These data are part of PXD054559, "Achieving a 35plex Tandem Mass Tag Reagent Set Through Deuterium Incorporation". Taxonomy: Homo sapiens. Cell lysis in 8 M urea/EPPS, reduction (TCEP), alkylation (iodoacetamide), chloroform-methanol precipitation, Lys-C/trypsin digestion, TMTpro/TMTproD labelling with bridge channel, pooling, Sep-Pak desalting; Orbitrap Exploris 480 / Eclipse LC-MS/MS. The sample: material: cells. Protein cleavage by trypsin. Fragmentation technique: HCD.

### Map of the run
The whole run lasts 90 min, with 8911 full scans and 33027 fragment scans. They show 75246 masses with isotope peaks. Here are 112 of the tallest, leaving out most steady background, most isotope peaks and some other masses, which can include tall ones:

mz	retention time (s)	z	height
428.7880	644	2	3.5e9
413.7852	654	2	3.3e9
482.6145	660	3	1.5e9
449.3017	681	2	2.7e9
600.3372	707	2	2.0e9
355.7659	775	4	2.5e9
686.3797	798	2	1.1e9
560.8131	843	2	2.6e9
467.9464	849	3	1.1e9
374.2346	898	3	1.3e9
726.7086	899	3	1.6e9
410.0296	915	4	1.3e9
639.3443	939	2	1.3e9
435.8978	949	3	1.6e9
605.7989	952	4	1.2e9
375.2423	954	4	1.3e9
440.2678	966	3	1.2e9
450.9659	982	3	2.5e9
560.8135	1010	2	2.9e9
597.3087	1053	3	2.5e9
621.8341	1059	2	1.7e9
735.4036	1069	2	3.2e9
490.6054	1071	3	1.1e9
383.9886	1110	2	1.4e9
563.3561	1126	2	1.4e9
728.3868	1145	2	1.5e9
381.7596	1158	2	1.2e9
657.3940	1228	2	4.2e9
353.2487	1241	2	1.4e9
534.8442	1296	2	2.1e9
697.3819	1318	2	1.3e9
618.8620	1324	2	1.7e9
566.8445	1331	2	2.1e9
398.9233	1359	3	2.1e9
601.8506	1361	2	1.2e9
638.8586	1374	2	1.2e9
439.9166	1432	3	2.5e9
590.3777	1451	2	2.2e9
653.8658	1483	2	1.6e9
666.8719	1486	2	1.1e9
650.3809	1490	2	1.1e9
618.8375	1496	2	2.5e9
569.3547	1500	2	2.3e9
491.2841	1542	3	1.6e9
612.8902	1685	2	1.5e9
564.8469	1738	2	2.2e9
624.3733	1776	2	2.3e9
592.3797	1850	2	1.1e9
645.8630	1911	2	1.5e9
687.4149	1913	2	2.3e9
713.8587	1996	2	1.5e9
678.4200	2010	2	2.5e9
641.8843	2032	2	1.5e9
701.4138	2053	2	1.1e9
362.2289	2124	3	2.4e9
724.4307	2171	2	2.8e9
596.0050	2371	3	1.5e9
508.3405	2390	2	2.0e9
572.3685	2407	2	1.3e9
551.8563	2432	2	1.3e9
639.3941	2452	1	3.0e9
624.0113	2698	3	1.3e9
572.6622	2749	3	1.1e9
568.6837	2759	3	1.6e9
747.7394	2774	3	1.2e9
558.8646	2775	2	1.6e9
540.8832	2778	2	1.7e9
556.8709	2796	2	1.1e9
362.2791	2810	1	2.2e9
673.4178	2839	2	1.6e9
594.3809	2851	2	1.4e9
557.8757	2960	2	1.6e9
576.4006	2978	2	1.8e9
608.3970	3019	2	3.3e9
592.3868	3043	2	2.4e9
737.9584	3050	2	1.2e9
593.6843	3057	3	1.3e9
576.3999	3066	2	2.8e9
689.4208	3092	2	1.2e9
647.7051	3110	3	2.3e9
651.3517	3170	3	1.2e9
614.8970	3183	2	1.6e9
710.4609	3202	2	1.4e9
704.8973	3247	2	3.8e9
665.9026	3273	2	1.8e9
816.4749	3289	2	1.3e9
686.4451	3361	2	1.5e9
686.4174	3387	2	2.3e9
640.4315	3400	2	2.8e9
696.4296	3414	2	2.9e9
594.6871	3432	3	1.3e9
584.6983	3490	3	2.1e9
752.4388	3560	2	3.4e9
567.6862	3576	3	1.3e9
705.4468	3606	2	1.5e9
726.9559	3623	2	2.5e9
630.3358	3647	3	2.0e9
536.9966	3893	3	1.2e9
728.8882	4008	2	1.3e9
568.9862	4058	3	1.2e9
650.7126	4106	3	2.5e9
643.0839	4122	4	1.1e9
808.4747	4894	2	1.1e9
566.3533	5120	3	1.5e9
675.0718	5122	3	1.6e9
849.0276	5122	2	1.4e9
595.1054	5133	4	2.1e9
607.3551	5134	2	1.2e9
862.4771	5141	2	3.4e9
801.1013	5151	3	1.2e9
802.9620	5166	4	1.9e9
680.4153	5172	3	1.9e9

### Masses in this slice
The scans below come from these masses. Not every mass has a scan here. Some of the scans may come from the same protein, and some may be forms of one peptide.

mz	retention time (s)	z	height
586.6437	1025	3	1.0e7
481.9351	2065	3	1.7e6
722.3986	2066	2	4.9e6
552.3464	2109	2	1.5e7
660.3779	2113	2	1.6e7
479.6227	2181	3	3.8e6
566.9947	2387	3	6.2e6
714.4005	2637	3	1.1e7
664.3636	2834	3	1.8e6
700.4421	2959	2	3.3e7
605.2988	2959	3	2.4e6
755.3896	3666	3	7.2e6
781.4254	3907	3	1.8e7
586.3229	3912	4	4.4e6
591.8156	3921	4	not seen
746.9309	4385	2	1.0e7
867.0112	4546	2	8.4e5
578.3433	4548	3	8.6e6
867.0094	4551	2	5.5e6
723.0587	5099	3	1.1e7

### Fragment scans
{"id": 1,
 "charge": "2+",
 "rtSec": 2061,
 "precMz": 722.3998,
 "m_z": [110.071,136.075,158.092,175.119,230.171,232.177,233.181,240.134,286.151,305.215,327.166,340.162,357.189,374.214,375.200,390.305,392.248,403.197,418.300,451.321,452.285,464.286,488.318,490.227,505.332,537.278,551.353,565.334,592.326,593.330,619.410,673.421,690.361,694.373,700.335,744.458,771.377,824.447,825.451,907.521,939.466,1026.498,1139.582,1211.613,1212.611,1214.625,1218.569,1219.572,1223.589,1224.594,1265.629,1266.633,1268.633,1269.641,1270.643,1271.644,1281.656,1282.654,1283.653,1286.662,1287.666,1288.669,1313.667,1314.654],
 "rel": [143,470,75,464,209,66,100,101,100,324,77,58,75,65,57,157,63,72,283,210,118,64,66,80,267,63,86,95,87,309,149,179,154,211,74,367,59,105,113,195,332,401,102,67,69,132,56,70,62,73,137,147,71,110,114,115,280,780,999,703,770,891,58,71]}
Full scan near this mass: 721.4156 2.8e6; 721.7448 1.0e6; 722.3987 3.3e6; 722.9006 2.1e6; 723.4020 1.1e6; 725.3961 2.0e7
Annotation: y1 = 175.119 | y3 = 374.214 | y4 = 537.278 | y5 = 700.335 | y6 = 771.377 | y8 = 939.466 | y9 = 1026.498 | b1 = 418.300 | b2 = 505.332 | b4 = 673.421 | b5 = 744.458 | b6 = 907.521 | y1-NH3 = 158.092 | y2-NH3 = 286.151 | y3-NH3 = 357.189 | a1 = 390.305 | internal PAA = 240.134 | internal SPAA = 327.166 | internal PAAY = 403.197 | immonium Y = 136.075 | intact tag = 305.215
Sequences that fit:
  [+304.2071]-LSPAAYYAQR (prob. 0.99)

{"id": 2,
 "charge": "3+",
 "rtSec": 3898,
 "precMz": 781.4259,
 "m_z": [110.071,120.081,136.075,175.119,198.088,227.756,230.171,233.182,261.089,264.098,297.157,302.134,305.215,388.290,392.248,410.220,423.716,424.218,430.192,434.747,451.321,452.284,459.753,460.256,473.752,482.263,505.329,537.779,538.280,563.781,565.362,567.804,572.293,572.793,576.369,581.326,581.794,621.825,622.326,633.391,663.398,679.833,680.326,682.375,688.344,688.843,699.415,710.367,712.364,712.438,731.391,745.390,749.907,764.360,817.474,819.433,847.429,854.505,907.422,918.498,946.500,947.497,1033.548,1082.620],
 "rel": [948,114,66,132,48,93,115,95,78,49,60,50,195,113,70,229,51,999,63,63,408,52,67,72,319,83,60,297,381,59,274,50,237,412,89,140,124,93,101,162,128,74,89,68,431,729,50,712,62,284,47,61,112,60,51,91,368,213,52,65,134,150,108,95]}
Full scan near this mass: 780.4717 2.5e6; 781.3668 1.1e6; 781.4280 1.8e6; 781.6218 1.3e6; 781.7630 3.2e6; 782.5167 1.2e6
Annotation: y1 = 451.321 | y2 = 565.362 | y3 = 712.438 | y5 = 854.505 | y7 = 1082.620 | b1 = 452.284 | b2 = 581.326 | b3 = 710.367 | b4 = 847.429 | b4++ = 424.218 | b5 = 946.500 | b5++ = 473.752 | b6++ = 537.779 | b9++ = 688.344 | b7-H2O++ = 572.293 | b8-H2O++ = 621.825 | b8-NH3++ = 622.326 | b9-NH3++ = 679.833 | a3 = 682.375 | a4 = 819.433 | a5 = 918.498 | internal SVD = 302.134 | internal QSVD = 430.192 | immonium H = 110.071 | immonium F = 120.081 | intact tag = 305.215 | b6++ isotope = 538.280 | b5 isotope = 947.497
Sequences that fit:
  [+304.2071]-FEEHVQSVDIAAFNK[+304.2071] (prob. 0.99)

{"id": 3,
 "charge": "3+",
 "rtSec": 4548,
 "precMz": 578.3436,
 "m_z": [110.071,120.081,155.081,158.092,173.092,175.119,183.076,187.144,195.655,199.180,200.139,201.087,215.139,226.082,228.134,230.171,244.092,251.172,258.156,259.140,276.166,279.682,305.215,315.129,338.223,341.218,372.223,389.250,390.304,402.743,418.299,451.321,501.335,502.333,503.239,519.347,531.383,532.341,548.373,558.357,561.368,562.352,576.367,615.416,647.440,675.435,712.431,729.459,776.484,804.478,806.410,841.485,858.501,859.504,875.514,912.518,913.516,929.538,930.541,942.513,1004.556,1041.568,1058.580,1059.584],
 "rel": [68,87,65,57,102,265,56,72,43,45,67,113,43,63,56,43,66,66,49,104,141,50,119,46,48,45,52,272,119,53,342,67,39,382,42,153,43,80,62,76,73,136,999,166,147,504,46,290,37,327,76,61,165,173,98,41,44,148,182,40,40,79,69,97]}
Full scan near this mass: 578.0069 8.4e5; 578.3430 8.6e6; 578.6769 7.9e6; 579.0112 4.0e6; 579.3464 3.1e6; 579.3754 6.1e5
Annotation: y1 = 175.119 | y2 = 276.166 | y3 = 389.250 | y4 = 502.333 | y5 = 615.416 | y6 = 729.459 | y7 = 858.501 | y8 = 929.538 | y9 = 1058.580 | b1 = 418.299 | b2 = 519.347 | b3 = 576.367 | b4 = 675.435 | b5 = 804.478 | b6 = 875.514 | b7 = 1004.556 | y1-NH3 = 158.092 | y2-H2O = 258.156 | y2-NH3 = 259.140 | y3-NH3 = 372.223 | y6-NH3 = 712.431 | y8-NH3 = 912.518 | b2-H2O = 501.335 | b3-H2O = 558.357 | a1 = 390.304 | a3 = 548.373 | a4 = 647.440 | a5 = 776.484 | internal EA-CO = 173.092 | internal EA-H2O = 183.076 | internal LT-CO = 187.144 | internal NL-CO = 200.139 | internal EA = 201.087 | internal LT = 215.139 | internal EN-H2O = 226.082 | internal NL = 228.134 | internal EN = 244.092 | internal AEN = 315.129 | internal NLL = 341.218 | intact tag = 305.215 | y7 isotope = 859.504 | y8-NH3 isotope = 913.516
Sequences that fit:
  [+304.2071]-ITGVEAENLLLTR (prob. 0.99)

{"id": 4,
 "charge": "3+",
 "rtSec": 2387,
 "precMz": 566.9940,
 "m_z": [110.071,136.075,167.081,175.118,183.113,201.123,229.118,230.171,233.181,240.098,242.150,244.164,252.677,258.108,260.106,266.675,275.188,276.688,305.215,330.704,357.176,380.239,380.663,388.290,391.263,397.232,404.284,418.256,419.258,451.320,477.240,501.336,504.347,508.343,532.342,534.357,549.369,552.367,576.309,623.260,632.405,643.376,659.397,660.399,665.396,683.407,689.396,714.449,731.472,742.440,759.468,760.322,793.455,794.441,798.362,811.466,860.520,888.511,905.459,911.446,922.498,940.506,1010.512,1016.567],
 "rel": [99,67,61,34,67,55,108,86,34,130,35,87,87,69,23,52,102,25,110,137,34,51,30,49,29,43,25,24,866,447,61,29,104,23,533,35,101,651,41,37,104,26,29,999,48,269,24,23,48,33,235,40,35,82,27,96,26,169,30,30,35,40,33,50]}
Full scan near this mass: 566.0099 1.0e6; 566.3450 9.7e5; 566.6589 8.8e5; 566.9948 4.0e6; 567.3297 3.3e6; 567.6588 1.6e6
Annotation: y1 = 451.320 | y2 = 552.367 | y2++ = 276.688 | y3 = 683.407 | y4 = 811.466 | y5 = 940.506 | b1 = 419.258 | b2 = 532.342 | b3 = 660.399 | b4 = 759.468 | b5 = 888.511 | b6 = 1016.567 | y2-H2O = 534.357 | y3-H2O = 665.396 | y4-H2O = 793.455 | y4-NH3 = 794.441 | y4-H2O++ = 397.232 | y5-H2O = 922.498 | b3-NH3 = 643.376 | b4-NH3 = 742.440 | a1 = 391.263 | a2 = 504.347 | a3 = 632.405 | a4 = 731.472 | a5 = 860.520 | internal VE-CO = 201.123 | internal VE = 229.118 | internal EQ-H2O = 240.098 | internal IQ = 242.150 | internal EQ = 258.108 | internal QM = 260.106 | internal QVE = 357.176 | intact tag = 305.215
Sequences that fit:
  [+304.2071]-NIQVEQMTK[+304.2071] (prob. 0.99)

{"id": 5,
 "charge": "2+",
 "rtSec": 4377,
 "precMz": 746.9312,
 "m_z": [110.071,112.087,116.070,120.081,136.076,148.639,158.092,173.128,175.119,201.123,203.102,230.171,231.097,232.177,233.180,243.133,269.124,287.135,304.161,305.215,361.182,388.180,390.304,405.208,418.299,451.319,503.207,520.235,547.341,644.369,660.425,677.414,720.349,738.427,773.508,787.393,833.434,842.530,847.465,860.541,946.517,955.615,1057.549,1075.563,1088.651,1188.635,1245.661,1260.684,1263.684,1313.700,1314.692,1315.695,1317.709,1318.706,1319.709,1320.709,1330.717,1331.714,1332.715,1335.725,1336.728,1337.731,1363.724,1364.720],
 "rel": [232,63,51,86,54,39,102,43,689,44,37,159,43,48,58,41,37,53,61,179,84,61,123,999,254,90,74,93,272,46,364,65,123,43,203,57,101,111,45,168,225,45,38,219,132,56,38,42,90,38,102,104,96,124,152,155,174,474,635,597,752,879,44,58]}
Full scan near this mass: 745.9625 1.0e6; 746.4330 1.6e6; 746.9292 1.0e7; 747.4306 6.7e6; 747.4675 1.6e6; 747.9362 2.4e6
Annotation: y1 = 175.119 | y2 = 304.161 | y3 = 405.208 | y4 = 520.235 | y6 = 720.349 | y7 = 833.434 | y8 = 946.517 | y9 = 1075.563 | b1 = 418.299 | b2 = 547.341 | b3 = 660.425 | b4 = 773.508 | b5 = 860.541 | b7 = 1088.651 | y1-NH3 = 158.092 | y2-NH3 = 287.135 | y3-NH3 = 388.180 | y4-NH3 = 503.207 | y9-H2O = 1057.549 | b5-H2O = 842.530 | b6-H2O = 955.615 | a1 = 390.304 | internal LS-CO = 173.128 | internal LS = 201.123 | internal TE-CO = 203.102 | internal TE = 231.097 | internal EL = 243.133 | immonium R-NH3 = 112.087 | intact tag = 305.215
Sequences that fit:
  [+304.2071]-LELLSIDTER (prob. 0.99)

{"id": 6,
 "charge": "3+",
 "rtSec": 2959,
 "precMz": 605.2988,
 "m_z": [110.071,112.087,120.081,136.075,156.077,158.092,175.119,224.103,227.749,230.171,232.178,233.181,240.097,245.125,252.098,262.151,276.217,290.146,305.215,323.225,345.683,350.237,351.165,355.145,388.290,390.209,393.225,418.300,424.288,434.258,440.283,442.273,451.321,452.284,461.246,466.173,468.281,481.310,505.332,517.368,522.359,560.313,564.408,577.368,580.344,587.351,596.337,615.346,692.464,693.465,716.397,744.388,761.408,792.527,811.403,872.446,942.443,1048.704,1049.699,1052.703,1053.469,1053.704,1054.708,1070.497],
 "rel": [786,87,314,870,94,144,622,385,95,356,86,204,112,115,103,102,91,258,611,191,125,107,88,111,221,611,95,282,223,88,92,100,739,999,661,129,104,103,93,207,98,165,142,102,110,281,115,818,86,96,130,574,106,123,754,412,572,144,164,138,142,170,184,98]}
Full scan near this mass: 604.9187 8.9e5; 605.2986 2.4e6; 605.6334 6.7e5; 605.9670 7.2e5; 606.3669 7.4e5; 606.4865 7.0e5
Annotation: y1 = 175.119 | y2 = 262.151 | y4 = 390.209 | y5 = 461.246 | y6 = 560.313 | y9 = 811.403 | y10 = 942.443 | y11 = 1070.497 | b1 = 452.284 | b2 = 615.346 | b3 = 744.388 | b4 = 872.446 | y1-NH3 = 158.092 | y2-NH3 = 245.125 | y11-NH3 = 1053.469 | a1 = 424.288 | a2 = 587.351 | a3 = 716.397 | internal N[-17.0265]GP = 252.098 | internal N[-17.0265]GPV = 351.165 | immonium R-NH3 = 112.087 | immonium F = 120.081 | immonium Y = 136.075 | intact tag = 305.215
Sequences that fit:
  [+304.2071]-FYEQMN[-17.0265]GPVAGASR (prob. 0.70)

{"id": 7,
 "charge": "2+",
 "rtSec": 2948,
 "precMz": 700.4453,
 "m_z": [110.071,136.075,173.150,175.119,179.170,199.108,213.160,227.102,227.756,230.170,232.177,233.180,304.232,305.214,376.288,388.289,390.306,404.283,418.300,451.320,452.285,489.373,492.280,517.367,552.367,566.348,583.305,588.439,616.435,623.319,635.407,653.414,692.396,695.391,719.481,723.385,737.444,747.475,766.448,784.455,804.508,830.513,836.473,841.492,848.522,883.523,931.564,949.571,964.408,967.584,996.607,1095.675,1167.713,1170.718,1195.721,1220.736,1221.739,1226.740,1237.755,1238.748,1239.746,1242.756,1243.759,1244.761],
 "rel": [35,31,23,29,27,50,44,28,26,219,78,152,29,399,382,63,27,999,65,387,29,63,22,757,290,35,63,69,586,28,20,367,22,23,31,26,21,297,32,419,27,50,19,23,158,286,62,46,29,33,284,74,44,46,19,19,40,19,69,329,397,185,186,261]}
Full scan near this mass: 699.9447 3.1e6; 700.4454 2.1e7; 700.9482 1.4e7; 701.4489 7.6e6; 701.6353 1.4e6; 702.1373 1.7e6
Annotation: y1 = 451.320 | y2 = 552.367 | y3 = 653.414 | y4 = 784.455 | y5 = 883.523 | y6 = 996.607 | b1 = 404.283 | b2 = 517.367 | b3 = 616.435 | b4 = 747.475 | b5 = 848.522 | b6 = 949.571 | y3-H2O = 635.407 | y4-H2O = 766.448 | b5-H2O = 830.513 | b6-H2O = 931.564 | a1 = 376.288 | a2 = 489.373 | a3 = 588.439 | a4 = 719.481 | internal IV = 213.160 | intact tag = 305.214
Sequences that fit:
  [+304.2071]-VIVMTTK[+304.2071] (prob. 0.99)

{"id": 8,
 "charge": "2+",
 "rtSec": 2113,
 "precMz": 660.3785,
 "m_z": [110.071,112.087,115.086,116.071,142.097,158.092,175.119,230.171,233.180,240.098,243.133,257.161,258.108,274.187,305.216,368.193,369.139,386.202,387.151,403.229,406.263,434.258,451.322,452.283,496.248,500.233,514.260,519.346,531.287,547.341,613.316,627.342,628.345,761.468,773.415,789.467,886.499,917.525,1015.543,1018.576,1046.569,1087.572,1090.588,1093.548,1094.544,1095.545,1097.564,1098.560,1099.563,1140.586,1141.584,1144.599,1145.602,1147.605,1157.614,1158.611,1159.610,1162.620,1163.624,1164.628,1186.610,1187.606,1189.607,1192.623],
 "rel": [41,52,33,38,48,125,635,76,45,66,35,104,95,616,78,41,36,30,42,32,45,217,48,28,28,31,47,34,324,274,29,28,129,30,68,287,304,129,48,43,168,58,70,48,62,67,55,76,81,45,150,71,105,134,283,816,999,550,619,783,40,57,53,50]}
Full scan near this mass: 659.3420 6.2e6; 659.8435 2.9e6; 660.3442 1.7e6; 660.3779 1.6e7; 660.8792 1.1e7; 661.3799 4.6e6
Annotation: y1 = 175.119 | y2 = 274.187 | y3 = 403.229 | y4 = 531.287 | y6 = 773.415 | y7 = 886.499 | b1 = 434.258 | b2 = 547.341 | b4 = 789.467 | b5 = 917.525 | b6 = 1046.569 | y1-NH3 = 158.092 | y2-NH3 = 257.161 | y3-NH3 = 386.202 | y4-NH3 = 514.260 | a1 = 406.263 | a2 = 519.346 | a4 = 761.468 | a6 = 1018.576 | internal EQE-H2O = 369.139 | internal EQE = 387.151 | internal LEQE = 500.233 | immonium R-NH3 = 112.087 | intact tag = 305.216
Sequences that fit:
  [+304.2071]-ELLEQEVR (prob. 0.99)

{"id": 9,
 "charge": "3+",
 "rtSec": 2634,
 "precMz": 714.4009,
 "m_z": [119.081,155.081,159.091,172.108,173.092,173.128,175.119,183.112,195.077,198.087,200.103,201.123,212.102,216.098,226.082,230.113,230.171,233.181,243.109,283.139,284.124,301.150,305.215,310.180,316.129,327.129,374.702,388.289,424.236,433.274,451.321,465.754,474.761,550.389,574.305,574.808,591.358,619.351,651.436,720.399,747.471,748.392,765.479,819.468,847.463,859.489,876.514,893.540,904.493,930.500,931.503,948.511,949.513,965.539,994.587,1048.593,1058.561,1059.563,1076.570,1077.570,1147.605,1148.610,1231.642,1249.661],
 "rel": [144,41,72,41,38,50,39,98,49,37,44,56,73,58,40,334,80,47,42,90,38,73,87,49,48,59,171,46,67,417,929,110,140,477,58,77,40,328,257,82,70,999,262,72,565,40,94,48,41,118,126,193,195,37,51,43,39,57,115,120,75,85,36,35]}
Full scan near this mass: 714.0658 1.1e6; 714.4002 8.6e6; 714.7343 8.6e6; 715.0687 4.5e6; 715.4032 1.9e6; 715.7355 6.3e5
Annotation: y1 = 451.321 | y2 = 550.389 | y3 = 651.436 | y4 = 765.479 | y5 = 893.540 | y6 = 994.587 | b1 = 433.274 | b2 = 619.351 | b3 = 748.392 | b4 = 847.463 | b5 = 948.511 | b6 = 1076.570 | b7 = 1147.605 | y4-H2O = 747.471 | y5-NH3 = 876.514 | y7-NH3 = 1048.593 | b5-H2O = 930.500 | b6-H2O = 1058.561 | a2 = 591.358 | a3 = 720.399 | a4 = 819.468 | internal AT-H2O = 155.081 | internal QA-CO = 172.108 | internal AT = 173.092 | internal VT-CO = 173.128 | internal VT-H2O = 183.112 | internal NT-H2O = 198.087 | internal QA = 200.103 | internal VT = 201.123 | internal TQ-H2O = 212.102 | internal NT = 216.098 | internal TQ = 230.113 | internal QN = 243.109 | internal TQA-H2O = 283.139 | internal TQA = 301.150 | internal WE = 316.129 | immonium W = 159.091 | intact tag = 305.215 | b5-H2O isotope = 931.503 | b5 isotope = 949.513 | b6 isotope = 1077.570 | b7 isotope = 1148.610
Sequences that fit:
  [+304.2071]-QWEVTQATQNTVK[+304.2071] (prob. 0.99)

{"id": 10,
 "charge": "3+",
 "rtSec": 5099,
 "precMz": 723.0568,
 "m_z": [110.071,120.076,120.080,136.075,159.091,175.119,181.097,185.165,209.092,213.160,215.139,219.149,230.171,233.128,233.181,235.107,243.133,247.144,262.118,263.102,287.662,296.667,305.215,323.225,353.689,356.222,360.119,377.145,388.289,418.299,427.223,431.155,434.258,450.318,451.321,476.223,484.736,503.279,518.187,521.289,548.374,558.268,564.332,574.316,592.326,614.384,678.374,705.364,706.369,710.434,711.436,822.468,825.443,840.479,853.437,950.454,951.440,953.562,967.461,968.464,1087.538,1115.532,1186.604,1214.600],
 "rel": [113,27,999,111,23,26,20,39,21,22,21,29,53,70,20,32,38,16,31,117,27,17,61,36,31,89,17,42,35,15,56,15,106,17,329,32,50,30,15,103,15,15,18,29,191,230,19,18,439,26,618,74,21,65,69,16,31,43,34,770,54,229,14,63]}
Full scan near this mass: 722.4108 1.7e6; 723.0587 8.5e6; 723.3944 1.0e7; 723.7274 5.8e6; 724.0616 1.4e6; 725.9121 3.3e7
Annotation: y1 = 451.321 | y2 = 614.384 | y3 = 711.436 | y3++ = 356.222 | y4 = 840.479 | y5 = 953.562 | b1 = 434.258 | b2 = 521.289 | b3 = 592.326 | b4 = 706.369 | b5 = 853.437 | b6 = 968.464 | b7 = 1115.532 | b8 = 1214.600 | y4-H2O = 822.468 | b2-H2O = 503.279 | b3-H2O = 574.316 | b6-H2O = 950.454 | b6-NH3 = 951.440 | a3 = 564.332 | a4 = 678.374 | a5 = 825.443 | a7 = 1087.538 | a8 = 1186.604 | internal VL-CO = 185.165 | internal VL = 213.160 | internal LE-CO = 215.139 | internal FV-CO = 219.149 | internal FD-CO = 235.107 | internal LE = 243.133 | internal FV = 247.144 | internal NF = 262.118 | internal FD = 263.102 | internal NFD = 377.145 | immonium F = 120.080 | immonium Y = 136.075 | intact tag = 305.215
Sequences that fit:
  [+304.2071]-ESANFDFVLEPYK[+304.2071] (prob. 0.99)

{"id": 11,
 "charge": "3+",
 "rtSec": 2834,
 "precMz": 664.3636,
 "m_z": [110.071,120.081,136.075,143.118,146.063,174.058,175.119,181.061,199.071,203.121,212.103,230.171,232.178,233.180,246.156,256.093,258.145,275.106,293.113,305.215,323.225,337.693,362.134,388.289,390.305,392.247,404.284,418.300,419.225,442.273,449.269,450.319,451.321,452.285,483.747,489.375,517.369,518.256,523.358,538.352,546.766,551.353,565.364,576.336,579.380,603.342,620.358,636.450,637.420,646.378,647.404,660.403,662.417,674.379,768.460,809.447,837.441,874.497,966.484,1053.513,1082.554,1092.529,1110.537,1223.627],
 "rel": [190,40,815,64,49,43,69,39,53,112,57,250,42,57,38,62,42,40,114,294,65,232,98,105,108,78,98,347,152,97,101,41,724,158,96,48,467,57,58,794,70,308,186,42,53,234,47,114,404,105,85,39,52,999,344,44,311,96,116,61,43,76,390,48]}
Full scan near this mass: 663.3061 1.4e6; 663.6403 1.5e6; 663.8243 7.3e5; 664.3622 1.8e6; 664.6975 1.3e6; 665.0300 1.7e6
Annotation: y1 = 451.321 | y2 = 538.352 | y3 = 637.420 | y4 = 768.460 | b1 = 392.247 | b2 = 449.269 | b4 = 603.342 | b5 = 674.379 | b6 = 837.441 | b7 = 966.484 | b8 = 1053.513 | b9 = 1110.537 | b10 = 1223.627 | b9-H2O = 1092.529 | a6 = 809.447 | internal GPG = 212.103 | internal SGI = 258.145 | internal YE = 293.113 | immonium Y = 136.075 | intact tag = 305.215
Sequences that fit:
  [+304.2071]-SGPGAYESGIMVSK[+304.2071] (prob. 0.99)

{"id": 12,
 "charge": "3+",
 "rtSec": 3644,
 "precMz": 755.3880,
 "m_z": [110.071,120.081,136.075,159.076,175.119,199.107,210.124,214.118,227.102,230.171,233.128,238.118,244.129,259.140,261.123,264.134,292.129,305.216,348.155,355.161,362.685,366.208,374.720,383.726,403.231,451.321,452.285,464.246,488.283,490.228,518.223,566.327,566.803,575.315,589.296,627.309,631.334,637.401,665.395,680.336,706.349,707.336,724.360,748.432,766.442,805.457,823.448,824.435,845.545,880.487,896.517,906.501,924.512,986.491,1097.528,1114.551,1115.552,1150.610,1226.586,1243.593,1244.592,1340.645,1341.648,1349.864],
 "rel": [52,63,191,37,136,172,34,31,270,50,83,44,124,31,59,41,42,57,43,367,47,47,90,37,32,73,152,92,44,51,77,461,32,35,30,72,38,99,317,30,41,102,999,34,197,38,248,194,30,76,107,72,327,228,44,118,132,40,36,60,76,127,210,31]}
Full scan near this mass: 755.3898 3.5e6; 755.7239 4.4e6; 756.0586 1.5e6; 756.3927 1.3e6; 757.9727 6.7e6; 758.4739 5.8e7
Annotation: y1 = 175.119 | y4 = 464.246 | y5 = 627.309 | y6 = 724.360 | y6++ = 362.685 | y8 = 986.491 | y9 = 1114.551 | y10 = 1243.593 | y11 = 1340.645 | b1 = 452.285 | b2 = 566.327 | b3 = 665.395 | b4 = 766.442 | b6 = 924.512 | b8 = 1150.610 | y2-NH3 = 259.140 | y6-H2O = 706.349 | y6-NH3 = 707.336 | y9-NH3 = 1097.528 | b4-H2O = 748.432 | b5-H2O = 805.457 | b6-H2O = 906.501 | a3 = 637.401 | a6 = 896.517 | internal TG = 159.076 | internal TP = 199.107 | internal NV = 214.118 | internal PE = 227.102 | internal PY-CO = 233.128 | internal PY = 261.123 | internal QY-CO = 264.134 | internal QY = 292.129 | internal PYS = 348.155 | internal PEQ = 355.161 | internal PEQY = 518.223 | immonium F = 120.081 | immonium Y = 136.075 | intact tag = 305.216 | y9 isotope = 1115.552 | y10 isotope = 1244.592
Sequences that fit:
  [+304.2071]-FNVTGTPEQYVPYSTTR (prob. 0.99)

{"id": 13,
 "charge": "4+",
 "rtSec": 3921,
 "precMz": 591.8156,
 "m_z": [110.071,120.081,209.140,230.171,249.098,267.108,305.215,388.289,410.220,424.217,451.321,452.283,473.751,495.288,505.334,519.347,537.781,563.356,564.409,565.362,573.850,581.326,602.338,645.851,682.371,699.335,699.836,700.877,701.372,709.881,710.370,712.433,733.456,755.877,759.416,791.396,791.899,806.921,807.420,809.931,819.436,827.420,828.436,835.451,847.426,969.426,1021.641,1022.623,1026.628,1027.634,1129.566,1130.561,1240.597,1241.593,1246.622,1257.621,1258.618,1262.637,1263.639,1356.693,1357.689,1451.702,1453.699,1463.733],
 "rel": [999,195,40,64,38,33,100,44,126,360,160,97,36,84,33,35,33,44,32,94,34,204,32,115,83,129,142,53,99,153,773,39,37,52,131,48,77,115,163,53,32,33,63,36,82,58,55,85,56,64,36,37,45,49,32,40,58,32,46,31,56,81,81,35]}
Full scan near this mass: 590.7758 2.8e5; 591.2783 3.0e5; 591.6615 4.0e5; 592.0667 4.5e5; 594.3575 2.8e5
Against scan 2, the neutral mass is about 21.98 Da heavier. The peaks in common include that scan's b3, b4, b4++, b5++, b6++, y1, y2 and y3. Moved by the same mass, divided by the ion's charge: scan 2's b9++ to 699.335.
Annotation: y1 = 451.321 | y2 = 565.362 | y3 = 712.433 | y8++ = 602.338 | y9++ = 645.851 | y10++ = 709.881 | y11++ = 759.416 | b1 = 452.283 | b2 = 581.326 | b3 = 710.370 | b4 = 847.426 | b4++ = 424.217 | b5++ = 473.751 | b6++ = 537.781 | b9++ = 699.335 | b10++ = 755.877 | b11++ = 791.396 | y10-H2O++ = 700.877 | y10-NH3++ = 701.372 | y12-NH3++ = 819.436 | a3 = 682.371 | internal EH-H2O = 249.098 | internal EH = 267.108 | immonium H = 110.071 | immonium F = 120.081 | intact tag = 305.215 | b9++ isotope = 699.836 | b11++ isotope = 791.899
Sequences that fit:
  [+304.2071]-FEEHVQSVDIAAFNK[+304.2071] + a sodium ion in place of a proton (+21.982 Da) (site open) (prob. 0.90)

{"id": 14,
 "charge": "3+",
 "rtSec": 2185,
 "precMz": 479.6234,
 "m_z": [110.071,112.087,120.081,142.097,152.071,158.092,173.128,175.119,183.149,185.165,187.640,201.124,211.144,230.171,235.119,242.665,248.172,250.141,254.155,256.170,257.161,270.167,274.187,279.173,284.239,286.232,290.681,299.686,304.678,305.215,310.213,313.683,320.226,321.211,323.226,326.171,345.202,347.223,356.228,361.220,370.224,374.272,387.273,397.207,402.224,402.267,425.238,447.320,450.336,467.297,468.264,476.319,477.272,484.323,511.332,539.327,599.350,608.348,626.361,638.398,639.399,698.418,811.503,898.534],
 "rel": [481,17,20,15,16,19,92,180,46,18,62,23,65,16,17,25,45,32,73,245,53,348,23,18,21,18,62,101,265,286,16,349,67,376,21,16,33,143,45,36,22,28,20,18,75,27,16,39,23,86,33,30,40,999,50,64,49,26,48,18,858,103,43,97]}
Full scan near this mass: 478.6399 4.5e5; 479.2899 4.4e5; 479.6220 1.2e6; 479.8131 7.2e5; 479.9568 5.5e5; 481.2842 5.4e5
Annotation: y1 = 175.119 | y2 = 274.187 | y3 = 387.273 | y4 = 484.323 | y4++ = 242.665 | y5 = 599.350 | y6 = 698.418 | y7 = 811.503 | y8 = 898.534 | b1 = 402.267 | b2 = 539.327 | b2++ = 270.167 | b3 = 626.361 | b3++ = 313.683 | b4++ = 370.224 | b6++ = 477.272 | y1-NH3 = 158.092 | y2-NH3 = 257.161 | y4-NH3 = 467.297 | b3-H2O = 608.348 | b3-H2O++ = 304.678 | b4-H2O++ = 361.220 | b6-H2O++ = 468.264 | a1 = 374.272 | a2 = 511.332 | internal SI-CO = 173.128 | internal PL-CO = 183.149 | internal SI = 201.124 | internal PL = 211.144 | internal PLV = 310.213 | internal DPL = 326.171 | internal IVDP = 425.238 | immonium H = 110.071 | immonium R-NH3 = 112.087 | intact tag = 305.215
Sequences that fit:
  [+304.2071]-PHSIVDPLVR (prob. 0.99)

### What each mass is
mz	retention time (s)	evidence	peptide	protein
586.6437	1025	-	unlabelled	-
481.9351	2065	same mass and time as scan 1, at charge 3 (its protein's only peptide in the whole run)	[+304.2071]-LSPAAYYAQR	AMBRA1 (rests on one peptide)
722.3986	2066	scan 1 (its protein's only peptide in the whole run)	[+304.2071]-LSPAAYYAQR	AMBRA1 (rests on one peptide)
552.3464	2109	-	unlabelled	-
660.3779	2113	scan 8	[+304.2071]-ELLEQEVR	FYCO1
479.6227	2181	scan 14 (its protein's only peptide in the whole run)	[+304.2071]-PHSIVDPLVR	PLCD3 (rests on one peptide)
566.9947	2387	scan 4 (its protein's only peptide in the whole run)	[+304.2071]-NIQVEQMTK[+304.2071]	FCHSD2 (rests on one peptide)
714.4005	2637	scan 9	[+304.2071]-QWEVTQATQNTVK[+304.2071]	FYCO1
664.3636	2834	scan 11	[+304.2071]-SGPGAYESGIMVSK[+304.2071]	CACNA2D1
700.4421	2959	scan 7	[+304.2071]-VIVMTTK[+304.2071]	PTPN11
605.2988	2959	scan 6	[+304.2071]-FYEQMN[-17.0265]GPVAGASR (uncertain)	EEF1D, if the peptide is right
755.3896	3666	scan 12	[+304.2071]-FNVTGTPEQYVPYSTTR	NDUFA12
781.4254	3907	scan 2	[+304.2071]-FEEHVQSVDIAAFNK[+304.2071]	EEF1D
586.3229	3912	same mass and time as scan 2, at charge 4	[+304.2071]-FEEHVQSVDIAAFNK[+304.2071]	EEF1D
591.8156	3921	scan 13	[+304.2071]-FEEHVQSVDIAAFNK[+304.2071] + a sodium ion in place of a proton (+21.982 Da) (site open)	EEF1D
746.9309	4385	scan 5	[+304.2071]-LELLSIDTER	CEP135
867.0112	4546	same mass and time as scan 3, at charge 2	[+304.2071]-ITGVEAENLLLTR	PTPN11
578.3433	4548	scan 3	[+304.2071]-ITGVEAENLLLTR	PTPN11
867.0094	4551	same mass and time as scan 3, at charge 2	[+304.2071]-ITGVEAENLLLTR	PTPN11
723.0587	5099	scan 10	[+304.2071]-ESANFDFVLEPYK[+304.2071]	CEP135

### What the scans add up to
- Scans 3 and 7: 2 peptides of Tyrosine-protein phosphatase non-receptor type 11 (PTPN11, Q06124). These scans cover residues 11-23 and 352-358 of its 593 residues.
- Scans 5 and 10: 2 peptides of Centrosomal protein of 135 kDa (CEP135, Q66GS9). These scans cover residues 60-72 and 909-918 of its 1140 residues.
- Scans 8 and 9: 2 peptides of FYVE and coiled-coil domain-containing protein 1 (FYCO1, Q9BQS8). These scans cover residues 301-313 and 502-509 of its 1478 residues.